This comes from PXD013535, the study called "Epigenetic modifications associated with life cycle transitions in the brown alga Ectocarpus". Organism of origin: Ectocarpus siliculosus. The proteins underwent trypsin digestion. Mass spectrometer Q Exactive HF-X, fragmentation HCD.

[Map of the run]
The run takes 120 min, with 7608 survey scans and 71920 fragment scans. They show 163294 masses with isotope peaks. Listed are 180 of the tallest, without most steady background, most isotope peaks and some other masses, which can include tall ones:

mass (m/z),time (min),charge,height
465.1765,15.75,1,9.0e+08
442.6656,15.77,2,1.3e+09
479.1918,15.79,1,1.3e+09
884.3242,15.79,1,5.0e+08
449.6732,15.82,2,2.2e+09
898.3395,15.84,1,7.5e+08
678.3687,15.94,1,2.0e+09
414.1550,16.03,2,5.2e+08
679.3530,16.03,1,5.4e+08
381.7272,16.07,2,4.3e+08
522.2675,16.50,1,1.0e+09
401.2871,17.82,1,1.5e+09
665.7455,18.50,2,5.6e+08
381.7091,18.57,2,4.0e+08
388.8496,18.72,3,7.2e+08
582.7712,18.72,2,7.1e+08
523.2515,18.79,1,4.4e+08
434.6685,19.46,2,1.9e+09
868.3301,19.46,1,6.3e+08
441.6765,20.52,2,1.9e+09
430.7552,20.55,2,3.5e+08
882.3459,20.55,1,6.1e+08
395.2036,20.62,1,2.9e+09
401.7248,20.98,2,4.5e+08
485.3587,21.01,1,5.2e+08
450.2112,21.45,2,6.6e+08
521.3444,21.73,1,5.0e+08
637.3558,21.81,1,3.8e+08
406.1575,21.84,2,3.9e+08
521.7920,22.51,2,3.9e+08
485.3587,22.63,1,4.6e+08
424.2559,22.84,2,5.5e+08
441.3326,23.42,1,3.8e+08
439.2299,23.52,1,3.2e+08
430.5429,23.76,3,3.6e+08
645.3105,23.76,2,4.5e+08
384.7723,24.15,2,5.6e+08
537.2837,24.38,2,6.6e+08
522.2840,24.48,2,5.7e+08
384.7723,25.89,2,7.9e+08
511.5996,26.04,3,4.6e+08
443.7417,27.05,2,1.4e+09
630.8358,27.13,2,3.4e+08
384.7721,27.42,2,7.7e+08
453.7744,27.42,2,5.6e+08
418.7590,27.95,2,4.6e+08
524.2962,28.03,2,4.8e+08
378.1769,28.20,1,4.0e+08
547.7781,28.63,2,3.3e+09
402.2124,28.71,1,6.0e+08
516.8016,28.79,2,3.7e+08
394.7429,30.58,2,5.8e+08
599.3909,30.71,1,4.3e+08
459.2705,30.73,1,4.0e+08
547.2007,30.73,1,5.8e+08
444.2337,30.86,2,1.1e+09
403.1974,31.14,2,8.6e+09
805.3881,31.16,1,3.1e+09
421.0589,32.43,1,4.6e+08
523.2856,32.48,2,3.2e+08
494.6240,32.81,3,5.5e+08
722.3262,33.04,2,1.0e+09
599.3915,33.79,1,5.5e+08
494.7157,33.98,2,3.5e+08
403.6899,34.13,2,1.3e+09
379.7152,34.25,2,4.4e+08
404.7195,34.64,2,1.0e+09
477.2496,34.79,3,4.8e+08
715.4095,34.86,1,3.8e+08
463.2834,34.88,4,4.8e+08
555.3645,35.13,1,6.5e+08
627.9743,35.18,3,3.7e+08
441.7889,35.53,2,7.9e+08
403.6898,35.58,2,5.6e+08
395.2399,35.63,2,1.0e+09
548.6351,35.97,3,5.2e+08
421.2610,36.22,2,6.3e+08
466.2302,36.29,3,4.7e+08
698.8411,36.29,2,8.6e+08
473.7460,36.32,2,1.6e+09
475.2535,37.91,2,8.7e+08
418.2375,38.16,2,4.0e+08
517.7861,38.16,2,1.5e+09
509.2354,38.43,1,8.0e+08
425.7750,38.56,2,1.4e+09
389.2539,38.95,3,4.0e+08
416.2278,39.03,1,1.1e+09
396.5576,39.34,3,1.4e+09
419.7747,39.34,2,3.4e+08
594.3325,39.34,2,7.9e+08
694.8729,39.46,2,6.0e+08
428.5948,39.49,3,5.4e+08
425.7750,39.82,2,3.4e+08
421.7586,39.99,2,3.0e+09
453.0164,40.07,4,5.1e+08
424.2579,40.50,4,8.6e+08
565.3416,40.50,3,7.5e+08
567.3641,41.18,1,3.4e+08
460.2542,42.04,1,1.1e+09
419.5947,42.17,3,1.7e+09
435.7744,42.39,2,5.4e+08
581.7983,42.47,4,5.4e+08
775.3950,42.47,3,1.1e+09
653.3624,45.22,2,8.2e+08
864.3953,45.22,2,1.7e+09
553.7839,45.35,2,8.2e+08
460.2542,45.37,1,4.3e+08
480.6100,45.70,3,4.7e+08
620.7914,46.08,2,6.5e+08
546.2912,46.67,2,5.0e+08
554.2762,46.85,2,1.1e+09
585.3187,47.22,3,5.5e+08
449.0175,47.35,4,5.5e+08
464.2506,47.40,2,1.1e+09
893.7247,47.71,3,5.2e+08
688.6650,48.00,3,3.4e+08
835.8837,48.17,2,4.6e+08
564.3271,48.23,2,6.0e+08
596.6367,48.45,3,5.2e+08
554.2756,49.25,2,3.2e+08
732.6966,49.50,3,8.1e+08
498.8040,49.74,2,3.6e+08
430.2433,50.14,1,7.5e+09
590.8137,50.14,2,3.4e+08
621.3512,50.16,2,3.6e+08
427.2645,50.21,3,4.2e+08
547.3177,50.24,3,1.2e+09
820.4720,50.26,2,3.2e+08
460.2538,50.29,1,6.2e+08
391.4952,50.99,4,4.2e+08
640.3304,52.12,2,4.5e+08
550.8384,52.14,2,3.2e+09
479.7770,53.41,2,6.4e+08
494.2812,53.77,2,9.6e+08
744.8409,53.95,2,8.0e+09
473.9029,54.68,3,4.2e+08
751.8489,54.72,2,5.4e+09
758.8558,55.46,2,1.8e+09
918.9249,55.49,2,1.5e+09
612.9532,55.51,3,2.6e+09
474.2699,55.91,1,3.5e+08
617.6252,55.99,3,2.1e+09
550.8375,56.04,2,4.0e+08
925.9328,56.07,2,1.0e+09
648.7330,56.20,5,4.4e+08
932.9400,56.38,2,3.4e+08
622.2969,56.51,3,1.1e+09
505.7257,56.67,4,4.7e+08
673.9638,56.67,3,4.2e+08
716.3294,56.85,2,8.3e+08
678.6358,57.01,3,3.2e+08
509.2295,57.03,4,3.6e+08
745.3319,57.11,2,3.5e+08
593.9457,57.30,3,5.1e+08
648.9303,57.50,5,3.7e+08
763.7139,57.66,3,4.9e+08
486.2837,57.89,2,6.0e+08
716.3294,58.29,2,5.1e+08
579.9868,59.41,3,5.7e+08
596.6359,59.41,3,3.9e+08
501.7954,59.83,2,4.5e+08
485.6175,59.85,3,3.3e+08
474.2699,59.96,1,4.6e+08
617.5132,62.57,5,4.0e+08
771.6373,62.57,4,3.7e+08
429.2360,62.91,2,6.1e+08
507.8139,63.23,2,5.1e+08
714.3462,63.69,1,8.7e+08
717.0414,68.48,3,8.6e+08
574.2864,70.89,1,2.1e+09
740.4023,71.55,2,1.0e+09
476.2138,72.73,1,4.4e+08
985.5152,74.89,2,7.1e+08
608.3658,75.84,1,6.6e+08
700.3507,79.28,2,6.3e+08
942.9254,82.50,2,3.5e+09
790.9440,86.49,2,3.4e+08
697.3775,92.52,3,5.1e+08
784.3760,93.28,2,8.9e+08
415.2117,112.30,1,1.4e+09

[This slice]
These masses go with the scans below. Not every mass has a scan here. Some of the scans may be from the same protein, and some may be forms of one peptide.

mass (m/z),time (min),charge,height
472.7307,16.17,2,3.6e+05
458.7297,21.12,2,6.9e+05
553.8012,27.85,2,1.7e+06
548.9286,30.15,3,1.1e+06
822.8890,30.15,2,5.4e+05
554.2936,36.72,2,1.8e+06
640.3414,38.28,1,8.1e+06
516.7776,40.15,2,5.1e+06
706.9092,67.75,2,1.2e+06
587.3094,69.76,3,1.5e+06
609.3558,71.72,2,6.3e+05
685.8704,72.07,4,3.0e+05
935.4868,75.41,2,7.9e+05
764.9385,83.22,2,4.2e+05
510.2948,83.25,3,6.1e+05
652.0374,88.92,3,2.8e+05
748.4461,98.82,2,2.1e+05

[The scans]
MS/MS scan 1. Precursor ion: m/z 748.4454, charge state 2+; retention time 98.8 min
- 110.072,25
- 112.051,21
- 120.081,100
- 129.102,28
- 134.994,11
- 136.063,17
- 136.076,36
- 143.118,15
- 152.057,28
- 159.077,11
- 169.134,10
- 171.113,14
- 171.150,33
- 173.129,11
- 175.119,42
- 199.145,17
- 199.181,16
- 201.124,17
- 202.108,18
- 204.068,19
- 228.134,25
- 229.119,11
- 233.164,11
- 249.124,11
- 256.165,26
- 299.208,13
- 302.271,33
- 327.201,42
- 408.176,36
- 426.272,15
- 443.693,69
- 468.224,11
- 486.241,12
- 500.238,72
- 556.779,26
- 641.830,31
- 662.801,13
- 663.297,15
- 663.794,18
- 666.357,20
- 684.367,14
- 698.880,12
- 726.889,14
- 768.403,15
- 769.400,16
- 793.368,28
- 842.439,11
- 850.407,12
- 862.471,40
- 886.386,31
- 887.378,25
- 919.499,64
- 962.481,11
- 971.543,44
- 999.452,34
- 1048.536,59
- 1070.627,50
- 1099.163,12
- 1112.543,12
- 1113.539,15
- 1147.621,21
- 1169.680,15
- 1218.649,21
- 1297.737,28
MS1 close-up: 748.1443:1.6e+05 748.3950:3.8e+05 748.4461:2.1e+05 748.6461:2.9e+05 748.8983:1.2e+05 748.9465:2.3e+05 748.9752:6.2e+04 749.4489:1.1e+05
Possible peptides:
- VVGAVVDEIINLVR | 99%
From: Uncharacterized protein (Esi_0173_0067, D7FN35)
Ion assignments:
a2	171.150
y1	175.119
b2	199.145
int. VGA	228.134
b3	256.165
a4	299.208
b4	327.201
b5	426.272
b8	769.400
y8	971.543
y9	1070.627
y10	1169.680
y12	1297.737
Another precursor seems to contribute: DRHYDAGALLLGLGTFAAVEGPVNTYLR/4 at m/z 748.14, with y5 666.357, y7 862.471, y8 919.499, y9 1048.536, b10 1112.543, y11 1218.649

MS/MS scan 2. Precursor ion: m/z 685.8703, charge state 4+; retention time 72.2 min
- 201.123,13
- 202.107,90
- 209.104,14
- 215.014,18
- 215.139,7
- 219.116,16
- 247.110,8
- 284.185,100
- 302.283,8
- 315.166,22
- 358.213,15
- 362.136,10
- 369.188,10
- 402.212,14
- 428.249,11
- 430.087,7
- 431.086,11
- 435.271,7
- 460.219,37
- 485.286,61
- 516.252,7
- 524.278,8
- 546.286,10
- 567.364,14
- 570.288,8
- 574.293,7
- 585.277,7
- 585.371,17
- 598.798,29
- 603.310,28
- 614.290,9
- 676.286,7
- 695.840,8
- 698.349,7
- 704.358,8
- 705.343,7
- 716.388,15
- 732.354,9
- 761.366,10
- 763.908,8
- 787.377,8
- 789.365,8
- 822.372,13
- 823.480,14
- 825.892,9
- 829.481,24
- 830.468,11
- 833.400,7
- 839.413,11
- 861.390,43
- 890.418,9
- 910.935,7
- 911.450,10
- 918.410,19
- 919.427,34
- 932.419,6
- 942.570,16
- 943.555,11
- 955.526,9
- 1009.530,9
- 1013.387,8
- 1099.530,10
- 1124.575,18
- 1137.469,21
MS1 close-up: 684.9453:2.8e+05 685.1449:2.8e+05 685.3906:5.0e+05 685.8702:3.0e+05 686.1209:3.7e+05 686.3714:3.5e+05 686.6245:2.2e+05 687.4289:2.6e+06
Possible peptides:
- HALLFKPLAVEIGAEVHQWDQPGGK | 90%
From: Uncharacterized protein (Esi_0173_0067, D7FN35)
Ion assignments:
b2	209.104
y4	358.213
b4	435.271
y13-H2O++	695.840
y14++	761.366
y7	787.377
y15++	825.892
y17++	910.935

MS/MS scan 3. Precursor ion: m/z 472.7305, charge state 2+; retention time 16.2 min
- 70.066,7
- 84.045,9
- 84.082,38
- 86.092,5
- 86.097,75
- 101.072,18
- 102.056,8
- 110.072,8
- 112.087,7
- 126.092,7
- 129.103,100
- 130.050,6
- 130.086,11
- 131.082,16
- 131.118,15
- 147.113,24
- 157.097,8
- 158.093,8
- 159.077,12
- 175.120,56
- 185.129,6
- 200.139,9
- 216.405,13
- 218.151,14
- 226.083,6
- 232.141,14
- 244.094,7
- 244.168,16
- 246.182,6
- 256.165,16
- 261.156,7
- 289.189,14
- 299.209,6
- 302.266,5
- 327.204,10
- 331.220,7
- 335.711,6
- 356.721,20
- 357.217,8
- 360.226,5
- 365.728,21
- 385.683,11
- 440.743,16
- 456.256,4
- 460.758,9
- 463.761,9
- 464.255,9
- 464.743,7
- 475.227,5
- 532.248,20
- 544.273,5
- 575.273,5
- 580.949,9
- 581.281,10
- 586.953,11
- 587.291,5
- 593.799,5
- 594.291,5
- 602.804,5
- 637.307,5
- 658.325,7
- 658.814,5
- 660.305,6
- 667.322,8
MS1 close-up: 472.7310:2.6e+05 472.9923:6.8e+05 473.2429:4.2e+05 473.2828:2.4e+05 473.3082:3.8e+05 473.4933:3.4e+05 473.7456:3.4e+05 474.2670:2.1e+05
Possible peptides:
- GVQQGGADGR | 99%
From: Uncharacterized protein (Esi_0173_0067, D7FN35)
Ion assignments:
immonium Q-NH3	84.045
immonium Q	101.072
immonium R-NH3	112.087
a2	129.103
b2	157.097
y1-NH3	158.093
y1	175.120
y2	232.141
int. GAD	244.094
y8-H2O++	385.683
y5	475.227
y6	532.248
y7	660.305

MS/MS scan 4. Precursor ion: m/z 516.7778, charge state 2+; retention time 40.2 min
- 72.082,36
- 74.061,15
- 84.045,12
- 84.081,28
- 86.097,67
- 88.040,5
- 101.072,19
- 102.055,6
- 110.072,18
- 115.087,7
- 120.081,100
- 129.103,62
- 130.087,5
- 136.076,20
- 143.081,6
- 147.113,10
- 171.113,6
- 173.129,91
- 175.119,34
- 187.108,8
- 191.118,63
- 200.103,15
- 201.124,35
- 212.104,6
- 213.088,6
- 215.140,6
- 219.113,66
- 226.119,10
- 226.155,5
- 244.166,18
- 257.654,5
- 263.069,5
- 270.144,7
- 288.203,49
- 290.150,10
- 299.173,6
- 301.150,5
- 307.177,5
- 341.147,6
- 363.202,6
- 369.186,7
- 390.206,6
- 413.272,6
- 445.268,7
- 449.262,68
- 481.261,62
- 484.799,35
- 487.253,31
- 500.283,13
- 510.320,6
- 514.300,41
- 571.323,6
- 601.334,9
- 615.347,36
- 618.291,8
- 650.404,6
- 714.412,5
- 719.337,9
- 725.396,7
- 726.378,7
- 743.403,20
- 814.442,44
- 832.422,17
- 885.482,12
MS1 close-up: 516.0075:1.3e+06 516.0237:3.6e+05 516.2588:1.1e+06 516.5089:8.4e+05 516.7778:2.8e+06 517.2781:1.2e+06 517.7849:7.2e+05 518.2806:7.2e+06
Possible peptides:
- FAAQTPLER | 99%
From: Uncharacterized protein (Esi_0173_0067, D7FN35)
Ion assignments:
immonium T	74.061
immonium E-H2O	84.045
immonium L/I	86.097
immonium Q	101.072
immonium E	102.055
immonium F	120.081
y1	175.119
a2	191.118
b2	219.113
y4++	257.654
b3	290.150
y5-H2O++	299.173
int. AQT	301.150
y6-H2O++	363.202
y4	514.300
y5	615.347
y6-H2O	725.396
y6-NH3	726.378
y6	743.403
y7	814.442
y8	885.482

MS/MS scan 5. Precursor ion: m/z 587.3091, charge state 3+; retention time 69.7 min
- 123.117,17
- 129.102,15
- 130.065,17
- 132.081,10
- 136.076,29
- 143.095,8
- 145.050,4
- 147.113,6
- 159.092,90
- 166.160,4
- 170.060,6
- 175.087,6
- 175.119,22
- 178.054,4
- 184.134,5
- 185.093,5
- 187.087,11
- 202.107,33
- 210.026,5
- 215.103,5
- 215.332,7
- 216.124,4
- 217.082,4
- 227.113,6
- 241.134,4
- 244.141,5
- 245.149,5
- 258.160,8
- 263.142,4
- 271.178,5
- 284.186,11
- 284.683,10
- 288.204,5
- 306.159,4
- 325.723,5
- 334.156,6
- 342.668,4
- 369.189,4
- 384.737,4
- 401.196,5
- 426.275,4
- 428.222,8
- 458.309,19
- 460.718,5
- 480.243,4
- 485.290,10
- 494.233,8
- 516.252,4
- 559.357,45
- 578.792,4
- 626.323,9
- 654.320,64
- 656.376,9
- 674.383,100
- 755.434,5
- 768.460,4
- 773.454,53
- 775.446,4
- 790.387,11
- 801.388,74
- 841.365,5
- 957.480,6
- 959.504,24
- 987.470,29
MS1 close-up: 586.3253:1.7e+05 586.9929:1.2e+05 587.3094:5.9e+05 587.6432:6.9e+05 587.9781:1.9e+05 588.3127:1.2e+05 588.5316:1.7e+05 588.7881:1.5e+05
Possible peptides:
- SRPSPEFWVDTGILR | 99%
From: Uncharacterized protein (Esi_0173_0067, D7FN35)
Ion assignments:
immonium W	159.092
y1	175.119
int. PS	185.093
int. VD	215.103
int. DT	217.082
b2-NH3	227.113
b2	244.141
b5++	263.142
y2-NH3	271.178
y2	288.204
int. FW-CO	306.159
int. FW	334.156
b7++	401.196
b4	428.222
y4	458.309
b8++	494.233
y5	559.357
a6	626.323
b6	654.320
y6-H2O	656.376
y6	674.383
y7-H2O	755.434
y7	773.454
b7	801.388
b8	987.470

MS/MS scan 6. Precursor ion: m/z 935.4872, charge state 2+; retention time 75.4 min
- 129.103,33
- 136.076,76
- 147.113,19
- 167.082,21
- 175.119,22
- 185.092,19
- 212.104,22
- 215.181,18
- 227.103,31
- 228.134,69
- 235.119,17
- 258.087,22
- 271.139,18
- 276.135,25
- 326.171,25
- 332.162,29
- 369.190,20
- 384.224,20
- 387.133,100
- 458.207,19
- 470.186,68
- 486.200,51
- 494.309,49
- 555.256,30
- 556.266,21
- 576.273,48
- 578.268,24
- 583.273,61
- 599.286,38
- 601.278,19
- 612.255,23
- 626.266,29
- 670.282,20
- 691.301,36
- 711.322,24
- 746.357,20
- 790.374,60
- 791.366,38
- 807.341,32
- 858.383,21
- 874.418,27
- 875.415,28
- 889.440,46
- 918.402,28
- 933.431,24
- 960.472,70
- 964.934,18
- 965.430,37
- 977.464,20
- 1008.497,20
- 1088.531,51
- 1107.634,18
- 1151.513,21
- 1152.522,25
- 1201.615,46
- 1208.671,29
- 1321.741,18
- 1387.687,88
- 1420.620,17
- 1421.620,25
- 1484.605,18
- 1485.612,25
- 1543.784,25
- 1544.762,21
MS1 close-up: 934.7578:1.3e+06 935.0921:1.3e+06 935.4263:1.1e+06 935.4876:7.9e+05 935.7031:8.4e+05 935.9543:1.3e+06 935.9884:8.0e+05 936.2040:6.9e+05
Possible peptides:
- LNVGVGELQAVVDSEQGR | 99%
From: Uncharacterized protein (Esi_0173_0067, D7FN35)
Ion assignments:
y1	175.119
b2	228.134
int. NVG	271.139
b4	384.224
y5	576.273
y6	691.301
y7	790.374
y8	889.440
y9	960.472
y10	1088.531
y11	1201.615
y13	1387.687
y15	1543.784
Another precursor seems to contribute: C[+57.0215]PEVLFQPSFIGM[+15.9949]ESSGIHDC[+57.0215]TFK/3 at m/z 934.76, with y1 147.113, b3 387.133, b4 486.200, y4 555.256, b5 599.286, y5 670.282, b6 746.357, y6 807.341, b7 874.418, y10 1151.513, y13 1484.605

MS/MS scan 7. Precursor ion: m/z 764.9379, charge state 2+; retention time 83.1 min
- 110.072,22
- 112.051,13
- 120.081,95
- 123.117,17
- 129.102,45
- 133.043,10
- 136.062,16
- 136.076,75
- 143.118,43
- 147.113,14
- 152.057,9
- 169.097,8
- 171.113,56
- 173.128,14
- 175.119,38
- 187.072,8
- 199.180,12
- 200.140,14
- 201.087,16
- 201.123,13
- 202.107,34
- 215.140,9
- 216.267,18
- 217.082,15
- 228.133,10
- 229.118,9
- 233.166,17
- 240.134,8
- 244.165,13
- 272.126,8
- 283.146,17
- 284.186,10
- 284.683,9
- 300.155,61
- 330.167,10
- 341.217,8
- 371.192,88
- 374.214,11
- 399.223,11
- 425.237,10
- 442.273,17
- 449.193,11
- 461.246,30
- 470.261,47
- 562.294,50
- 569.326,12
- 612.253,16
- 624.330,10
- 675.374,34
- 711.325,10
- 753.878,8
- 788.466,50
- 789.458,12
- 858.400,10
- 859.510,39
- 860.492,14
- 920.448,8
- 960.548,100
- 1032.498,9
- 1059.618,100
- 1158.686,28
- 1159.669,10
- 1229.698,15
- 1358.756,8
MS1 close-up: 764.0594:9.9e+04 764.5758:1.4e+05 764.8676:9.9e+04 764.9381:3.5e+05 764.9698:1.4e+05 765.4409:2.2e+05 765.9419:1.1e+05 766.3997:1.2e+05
Possible peptides:
- AVEAVVTALLTSAQR | 99%
From: Uncharacterized protein (Esi_0173_0067, D7FN35)
Ion assignments:
a2	143.118
b2	171.113
int. VT-CO	173.128
y1	175.119
int. EA	201.087
int. VT	201.123
int. LT	215.140
int. VE	229.118
b3	300.155
b4	371.192
y3	374.214
int. VEAV	399.223
y4	461.246
b5	470.261
y5	562.294
b6	569.326
y6	675.374
y7	788.466
y8	859.510
y9	960.548
y10	1059.618
y11	1158.686
y13	1358.756

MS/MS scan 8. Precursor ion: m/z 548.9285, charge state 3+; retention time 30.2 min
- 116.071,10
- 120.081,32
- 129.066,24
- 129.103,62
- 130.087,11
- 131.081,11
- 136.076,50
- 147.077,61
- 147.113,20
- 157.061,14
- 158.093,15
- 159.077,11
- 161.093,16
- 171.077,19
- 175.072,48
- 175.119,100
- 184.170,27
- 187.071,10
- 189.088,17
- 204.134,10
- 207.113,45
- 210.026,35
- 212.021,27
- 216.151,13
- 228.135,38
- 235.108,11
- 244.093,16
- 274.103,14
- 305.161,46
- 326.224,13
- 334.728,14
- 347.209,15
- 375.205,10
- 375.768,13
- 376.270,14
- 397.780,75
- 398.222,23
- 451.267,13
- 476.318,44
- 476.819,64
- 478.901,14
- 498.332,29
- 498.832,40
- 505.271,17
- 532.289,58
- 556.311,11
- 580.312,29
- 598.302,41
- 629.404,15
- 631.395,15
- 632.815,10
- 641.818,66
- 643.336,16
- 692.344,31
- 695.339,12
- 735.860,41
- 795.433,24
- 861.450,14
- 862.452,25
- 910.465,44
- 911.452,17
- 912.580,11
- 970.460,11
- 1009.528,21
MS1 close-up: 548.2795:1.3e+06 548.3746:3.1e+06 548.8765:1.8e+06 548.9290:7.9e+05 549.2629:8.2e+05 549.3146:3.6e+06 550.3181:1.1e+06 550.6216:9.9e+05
Possible peptides:
- SSSTSGEVDSKELYR | 99%
From: Uncharacterized protein (Esi_0173_0067, D7FN35)
Ion assignments:
immonium Y	136.076
a2	147.077
b2-H2O	157.061
y1-NH3	158.093
b2	175.072
y1	175.119
b3-H2O	244.093
int. SGE	274.103
y6++	398.222
y3	451.267
y8++	505.271
y4	580.312
y10++	598.302
y11-H2O++	632.815
y11++	641.818
y12++	692.344
y13++	735.860
y6	795.433
y7	910.465
y8	1009.528

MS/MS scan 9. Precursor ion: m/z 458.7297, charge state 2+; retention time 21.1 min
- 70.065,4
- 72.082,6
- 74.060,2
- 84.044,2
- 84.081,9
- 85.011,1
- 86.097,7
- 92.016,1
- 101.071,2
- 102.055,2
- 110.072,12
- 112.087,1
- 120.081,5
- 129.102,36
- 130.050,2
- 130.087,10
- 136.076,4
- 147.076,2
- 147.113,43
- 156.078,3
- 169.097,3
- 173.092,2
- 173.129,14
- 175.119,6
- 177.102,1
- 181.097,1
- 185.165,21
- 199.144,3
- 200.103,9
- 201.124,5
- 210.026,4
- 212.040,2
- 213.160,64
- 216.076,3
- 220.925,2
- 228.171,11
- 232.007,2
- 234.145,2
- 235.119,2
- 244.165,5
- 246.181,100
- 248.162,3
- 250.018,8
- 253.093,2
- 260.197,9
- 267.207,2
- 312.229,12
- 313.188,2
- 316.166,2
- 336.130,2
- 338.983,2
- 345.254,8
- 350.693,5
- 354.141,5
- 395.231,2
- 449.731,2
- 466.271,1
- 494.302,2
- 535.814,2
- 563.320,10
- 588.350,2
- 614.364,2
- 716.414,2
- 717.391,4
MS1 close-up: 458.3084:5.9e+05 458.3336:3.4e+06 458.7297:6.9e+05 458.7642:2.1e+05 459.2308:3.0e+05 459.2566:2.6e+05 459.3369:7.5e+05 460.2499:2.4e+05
Possible peptides:
- TDHPAFTK | 99%
From: Uncharacterized protein (Esi_0173_0067, D7FN35)
Ion assignments:
immonium P	70.065
a1	74.060
immonium K-NH3	84.081
immonium H	110.072
immonium F	120.081
y1-H2O	129.102
y1-NH3	130.087
y1	147.113
y2	248.162
int. PAF	316.166
b3-H2O	336.130
y6++	350.693
b3	354.141
y3	395.231
p-H2O++	449.731
y4	466.271
y5	563.320

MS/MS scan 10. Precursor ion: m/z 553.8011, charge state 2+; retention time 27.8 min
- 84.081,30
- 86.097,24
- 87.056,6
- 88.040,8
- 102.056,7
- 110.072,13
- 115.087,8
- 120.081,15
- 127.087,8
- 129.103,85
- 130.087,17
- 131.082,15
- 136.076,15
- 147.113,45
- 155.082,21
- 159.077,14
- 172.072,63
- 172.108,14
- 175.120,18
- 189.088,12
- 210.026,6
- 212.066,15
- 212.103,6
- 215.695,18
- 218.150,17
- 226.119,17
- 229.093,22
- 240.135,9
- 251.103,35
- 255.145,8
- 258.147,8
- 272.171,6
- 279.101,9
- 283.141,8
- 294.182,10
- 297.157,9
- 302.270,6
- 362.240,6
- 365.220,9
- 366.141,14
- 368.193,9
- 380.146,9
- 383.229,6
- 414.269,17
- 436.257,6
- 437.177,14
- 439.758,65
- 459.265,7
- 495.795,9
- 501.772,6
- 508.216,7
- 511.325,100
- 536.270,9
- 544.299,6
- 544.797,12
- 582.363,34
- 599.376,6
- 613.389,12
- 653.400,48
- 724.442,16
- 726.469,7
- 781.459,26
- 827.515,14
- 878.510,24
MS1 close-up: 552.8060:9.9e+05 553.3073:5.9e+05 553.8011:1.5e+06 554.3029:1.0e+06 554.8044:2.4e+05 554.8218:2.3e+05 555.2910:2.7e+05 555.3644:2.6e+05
Possible peptides:
- NGGPGAAAPPVAK | 99%
From: Uncharacterized protein (Esi_0173_0067, D7FN35)
Ion assignments:
immonium K-NH3	84.081
a1	87.056
int. GP-CO	127.087
y1-H2O	129.103
y1-NH3	130.087
y1	147.113
int. GP	155.082
b2	172.072
b3-NH3	212.066
int. GGP	212.103
y2	218.150
int. PGA	226.119
b3	229.093
int. AAP	240.135
int. GPGA	283.141
int. PPV	294.182
int. PGAA	297.157
int. APPV	365.220
b5-NH3	366.141
int. PGAAA	368.193
y4	414.269
b6-NH3	437.177
y10++	439.758
b7-NH3	508.216
y5	511.325
p-H2O++	544.797
y6	582.363
y7	653.400
y8	724.442
y9	781.459
y10	878.510

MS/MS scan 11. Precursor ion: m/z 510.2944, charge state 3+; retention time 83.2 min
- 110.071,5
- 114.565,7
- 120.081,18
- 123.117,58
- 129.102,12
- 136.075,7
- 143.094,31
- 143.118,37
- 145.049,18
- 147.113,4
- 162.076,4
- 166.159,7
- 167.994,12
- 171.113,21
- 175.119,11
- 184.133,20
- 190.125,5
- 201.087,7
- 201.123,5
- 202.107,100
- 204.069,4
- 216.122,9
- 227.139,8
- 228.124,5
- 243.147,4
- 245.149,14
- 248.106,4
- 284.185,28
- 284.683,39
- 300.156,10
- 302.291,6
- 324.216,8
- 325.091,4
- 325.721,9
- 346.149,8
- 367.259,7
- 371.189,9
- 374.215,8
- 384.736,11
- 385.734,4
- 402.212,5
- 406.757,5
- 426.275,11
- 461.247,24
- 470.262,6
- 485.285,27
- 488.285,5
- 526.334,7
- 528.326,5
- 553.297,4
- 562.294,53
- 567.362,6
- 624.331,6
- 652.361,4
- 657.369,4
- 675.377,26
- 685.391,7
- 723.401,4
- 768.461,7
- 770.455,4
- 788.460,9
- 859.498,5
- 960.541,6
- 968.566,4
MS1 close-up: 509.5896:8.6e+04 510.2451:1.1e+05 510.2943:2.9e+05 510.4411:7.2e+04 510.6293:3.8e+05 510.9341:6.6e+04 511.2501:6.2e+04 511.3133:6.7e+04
Same neutral mass as scan 7, in a different charge state and at about the same time. The peaks in common include that scan's y1, y3, y4, y5, y6, y7, y8 and y9.
Possible peptides:
- AVEAVVTALLTSAQR | 99%
From: Uncharacterized protein (Esi_0173_0067, D7FN35)
Ion assignments:
a2	143.118
b2	171.113
y1	175.119
b3	300.156
b4	371.189
y3	374.215
y7-H2O++	385.734
y4	461.247
b5	470.262
y5	562.294
b7-H2O	652.361
y6-H2O	657.369
y6	675.377
b8-H2O	723.401
y7-H2O	770.455
y7	788.460
y8	859.498
y9	960.541

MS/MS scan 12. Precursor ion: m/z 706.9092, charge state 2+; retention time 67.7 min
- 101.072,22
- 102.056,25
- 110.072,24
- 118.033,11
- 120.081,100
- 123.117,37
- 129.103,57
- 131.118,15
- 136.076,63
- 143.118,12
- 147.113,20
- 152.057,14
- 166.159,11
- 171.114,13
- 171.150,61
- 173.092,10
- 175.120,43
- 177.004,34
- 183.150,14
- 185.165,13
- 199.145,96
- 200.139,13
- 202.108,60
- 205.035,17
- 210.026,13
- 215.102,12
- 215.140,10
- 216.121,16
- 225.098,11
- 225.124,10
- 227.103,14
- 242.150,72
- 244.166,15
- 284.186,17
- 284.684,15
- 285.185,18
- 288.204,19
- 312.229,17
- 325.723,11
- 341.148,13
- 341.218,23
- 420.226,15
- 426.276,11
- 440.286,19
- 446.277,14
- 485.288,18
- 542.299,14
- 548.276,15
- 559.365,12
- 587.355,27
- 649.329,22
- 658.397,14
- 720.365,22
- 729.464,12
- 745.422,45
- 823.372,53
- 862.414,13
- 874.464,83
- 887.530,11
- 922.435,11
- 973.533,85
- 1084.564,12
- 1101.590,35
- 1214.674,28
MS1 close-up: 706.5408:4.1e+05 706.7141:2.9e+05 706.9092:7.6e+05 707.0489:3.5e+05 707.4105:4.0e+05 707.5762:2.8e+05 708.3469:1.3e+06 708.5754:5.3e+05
Possible peptides:
- VVLQVESAGIELR | 99%
From: Uncharacterized protein (Esi_0173_0067, D7FN35)
Ion assignments:
immonium Q	101.072
immonium E	102.056
a2	171.150
y1	175.120
b2	199.145
int. AGI	242.150
y2	288.204
b3	312.229
int. VLQ	341.218
b4	440.286
y10-H2O++	542.299
y5	587.355
y6	658.397
y7	745.422
y8	874.464
y9	973.533
y10-NH3	1084.564
y10	1101.590
y11	1214.674

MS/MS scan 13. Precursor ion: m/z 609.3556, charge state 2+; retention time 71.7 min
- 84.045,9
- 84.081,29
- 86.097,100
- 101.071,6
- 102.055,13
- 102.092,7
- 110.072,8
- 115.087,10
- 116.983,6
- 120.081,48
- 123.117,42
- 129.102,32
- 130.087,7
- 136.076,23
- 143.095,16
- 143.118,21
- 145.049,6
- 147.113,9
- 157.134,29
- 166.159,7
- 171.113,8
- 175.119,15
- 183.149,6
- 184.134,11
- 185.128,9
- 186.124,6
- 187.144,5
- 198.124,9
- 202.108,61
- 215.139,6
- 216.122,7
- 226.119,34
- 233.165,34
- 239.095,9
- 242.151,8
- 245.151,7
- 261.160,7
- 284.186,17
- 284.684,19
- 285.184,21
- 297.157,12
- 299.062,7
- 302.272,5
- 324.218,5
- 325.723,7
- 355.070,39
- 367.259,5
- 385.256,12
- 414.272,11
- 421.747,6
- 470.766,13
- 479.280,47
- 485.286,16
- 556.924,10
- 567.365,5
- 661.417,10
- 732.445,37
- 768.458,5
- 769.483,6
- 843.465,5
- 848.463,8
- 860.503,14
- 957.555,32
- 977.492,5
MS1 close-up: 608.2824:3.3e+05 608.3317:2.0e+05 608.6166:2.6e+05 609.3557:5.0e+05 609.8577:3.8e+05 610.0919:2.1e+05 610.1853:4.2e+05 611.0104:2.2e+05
Possible peptides:
- FIPQAYLPLR | 99%
From: Uncharacterized protein (Esi_0173_0067, D7FN35)
Ion assignments:
immonium Q-NH3	84.045
immonium L/I	86.097
immonium Q	101.071
immonium F	120.081
immonium Y	136.076
y1	175.119
a2	233.165
b2	261.160
int. PQA	297.157
y3	385.256
y8-NH3++	470.766
y8++	479.280
y6	732.445
y7-NH3	843.465
y7	860.503
y8	957.555

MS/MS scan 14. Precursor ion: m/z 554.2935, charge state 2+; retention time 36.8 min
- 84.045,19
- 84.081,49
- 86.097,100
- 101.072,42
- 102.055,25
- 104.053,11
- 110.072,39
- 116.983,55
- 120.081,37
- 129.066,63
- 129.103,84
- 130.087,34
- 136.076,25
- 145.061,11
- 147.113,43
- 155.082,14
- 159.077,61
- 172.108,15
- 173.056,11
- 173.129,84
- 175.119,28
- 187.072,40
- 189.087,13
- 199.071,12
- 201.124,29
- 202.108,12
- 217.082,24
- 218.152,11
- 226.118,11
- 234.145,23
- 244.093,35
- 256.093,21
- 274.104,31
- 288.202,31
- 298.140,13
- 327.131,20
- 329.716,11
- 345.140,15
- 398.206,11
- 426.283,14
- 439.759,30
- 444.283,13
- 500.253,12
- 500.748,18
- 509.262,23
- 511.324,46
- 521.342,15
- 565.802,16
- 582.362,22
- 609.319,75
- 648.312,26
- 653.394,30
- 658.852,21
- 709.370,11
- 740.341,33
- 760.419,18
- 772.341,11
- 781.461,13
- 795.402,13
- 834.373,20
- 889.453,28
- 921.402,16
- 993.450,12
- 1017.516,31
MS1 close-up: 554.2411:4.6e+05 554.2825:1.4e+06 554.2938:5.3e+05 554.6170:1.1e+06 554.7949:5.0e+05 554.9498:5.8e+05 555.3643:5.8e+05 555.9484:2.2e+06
Compared with scan 10, this peptide measures about 0.98 Da heavier. Shared peaks include that scan's y1, y2, y5, y6, y7, y9 and y10++. Moved by the same mass: scan 10's b2 to 173.056.
Possible peptides:
- N[+0.9840]GGPGAAAPPVAK | 98%
From: Uncharacterized protein (Esi_0173_0067, D7FN35)
Ion assignments:
immonium K-NH3	84.081
y1-H2O	129.103
y1-NH3	130.087
a2	145.061
y1	147.113
b2	173.056
y2-NH3	201.124
y2	218.152
b4	327.131
y10++	439.759
y5	511.324
y6	582.362
y7	653.394
y9	781.461

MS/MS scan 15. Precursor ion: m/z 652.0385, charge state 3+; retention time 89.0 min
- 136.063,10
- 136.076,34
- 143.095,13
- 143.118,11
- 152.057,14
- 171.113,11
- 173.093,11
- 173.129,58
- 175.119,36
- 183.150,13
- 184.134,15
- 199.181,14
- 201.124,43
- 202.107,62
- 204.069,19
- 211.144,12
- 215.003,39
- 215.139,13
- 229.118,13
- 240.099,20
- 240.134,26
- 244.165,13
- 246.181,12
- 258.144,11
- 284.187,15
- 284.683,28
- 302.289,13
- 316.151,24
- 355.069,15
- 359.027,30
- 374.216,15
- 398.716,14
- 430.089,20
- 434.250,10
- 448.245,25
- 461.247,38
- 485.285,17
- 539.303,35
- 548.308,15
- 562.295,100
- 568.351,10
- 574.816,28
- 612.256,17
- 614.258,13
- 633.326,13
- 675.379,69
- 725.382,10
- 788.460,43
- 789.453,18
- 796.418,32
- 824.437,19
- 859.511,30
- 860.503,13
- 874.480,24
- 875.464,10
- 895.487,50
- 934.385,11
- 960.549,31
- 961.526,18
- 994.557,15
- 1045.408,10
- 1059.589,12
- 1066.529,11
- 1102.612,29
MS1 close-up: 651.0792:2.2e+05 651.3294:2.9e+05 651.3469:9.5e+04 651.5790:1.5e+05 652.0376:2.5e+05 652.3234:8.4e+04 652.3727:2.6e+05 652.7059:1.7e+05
Relative to scan 11, the neutral mass is about 425.23 Da heavier. Shared peaks include that scan's y1, y3, y4, y5, y6, y7, y8 and y9. Shifted by that mass: scan 11's b3 to 725.382 (b7 here), b4 to 796.418 (b8 here), b5 to 895.487 (b9 here).
Possible peptides:
- APEKAVEAVVTALLTSAQR | 99%
From: Uncharacterized protein (Esi_0173_0067, D7FN35)
Ion assignments:
int. AV-CO	143.118
int. AV	171.113
int. TA	173.093
int. VT-CO	173.129
y1	175.119
int. VT	201.124
int. LT	215.139
int. VE	229.118
b5-H2O++	240.134
int. EK	258.144
y3	374.216
b8++	398.716
b9++	448.245
y4	461.247
b11-H2O++	539.303
b11++	548.308
y5	562.295
b12-H2O++	574.816
y6	675.379
b7	725.382
y7	788.460
b8	796.418
y8	859.511
b9	895.487
y9	960.549
b10	994.557

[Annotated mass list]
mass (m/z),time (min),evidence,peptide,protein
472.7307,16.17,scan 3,GVQQGGADGR,Uncharacterized protein (D7FN35)
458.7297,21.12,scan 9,TDHPAFTK,Uncharacterized protein (D7FN35)
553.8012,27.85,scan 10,NGGPGAAAPPVAK,Uncharacterized protein (D7FN35)
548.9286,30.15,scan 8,SSSTSGEVDSKELYR,Uncharacterized protein (D7FN35)
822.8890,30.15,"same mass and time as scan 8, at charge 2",SSSTSGEVDSKELYR,Uncharacterized protein (D7FN35)
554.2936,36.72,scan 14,N[+0.9840]GGPGAAAPPVAK,Uncharacterized protein (D7FN35)
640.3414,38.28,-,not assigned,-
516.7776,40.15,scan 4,FAAQTPLER,Uncharacterized protein (D7FN35)
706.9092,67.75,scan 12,VVLQVESAGIELR,Uncharacterized protein (D7FN35)
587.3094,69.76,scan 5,SRPSPEFWVDTGILR,Uncharacterized protein (D7FN35)
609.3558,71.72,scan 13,FIPQAYLPLR,Uncharacterized protein (D7FN35)
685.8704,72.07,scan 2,HALLFKPLAVEIGAEVHQWDQPGGK,Uncharacterized protein (D7FN35)
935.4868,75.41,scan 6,LNVGVGELQAVVDSEQGR,Uncharacterized protein (D7FN35)
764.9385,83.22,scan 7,AVEAVVTALLTSAQR,Uncharacterized protein (D7FN35)
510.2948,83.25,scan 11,AVEAVVTALLTSAQR,Uncharacterized protein (D7FN35)
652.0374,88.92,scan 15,APEKAVEAVVTALLTSAQR,Uncharacterized protein (D7FN35)
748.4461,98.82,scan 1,VVGAVVDEIINLVR,Uncharacterized protein (D7FN35)

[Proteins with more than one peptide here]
- Scans 1, 2, 3, 4, 5, 6, 7, 8, 9, 10, 11, 12, 13, 14 and 15: 13 peptides of Uncharacterized protein (Esi_0173_0067, D7FN35). These scans cover residues 218-234, 240-249, 358-382, 393-424, 431-440, 840-852, 908-920, 1079-1093, 1170-1184 and 1189-1207 of its 1230 residues.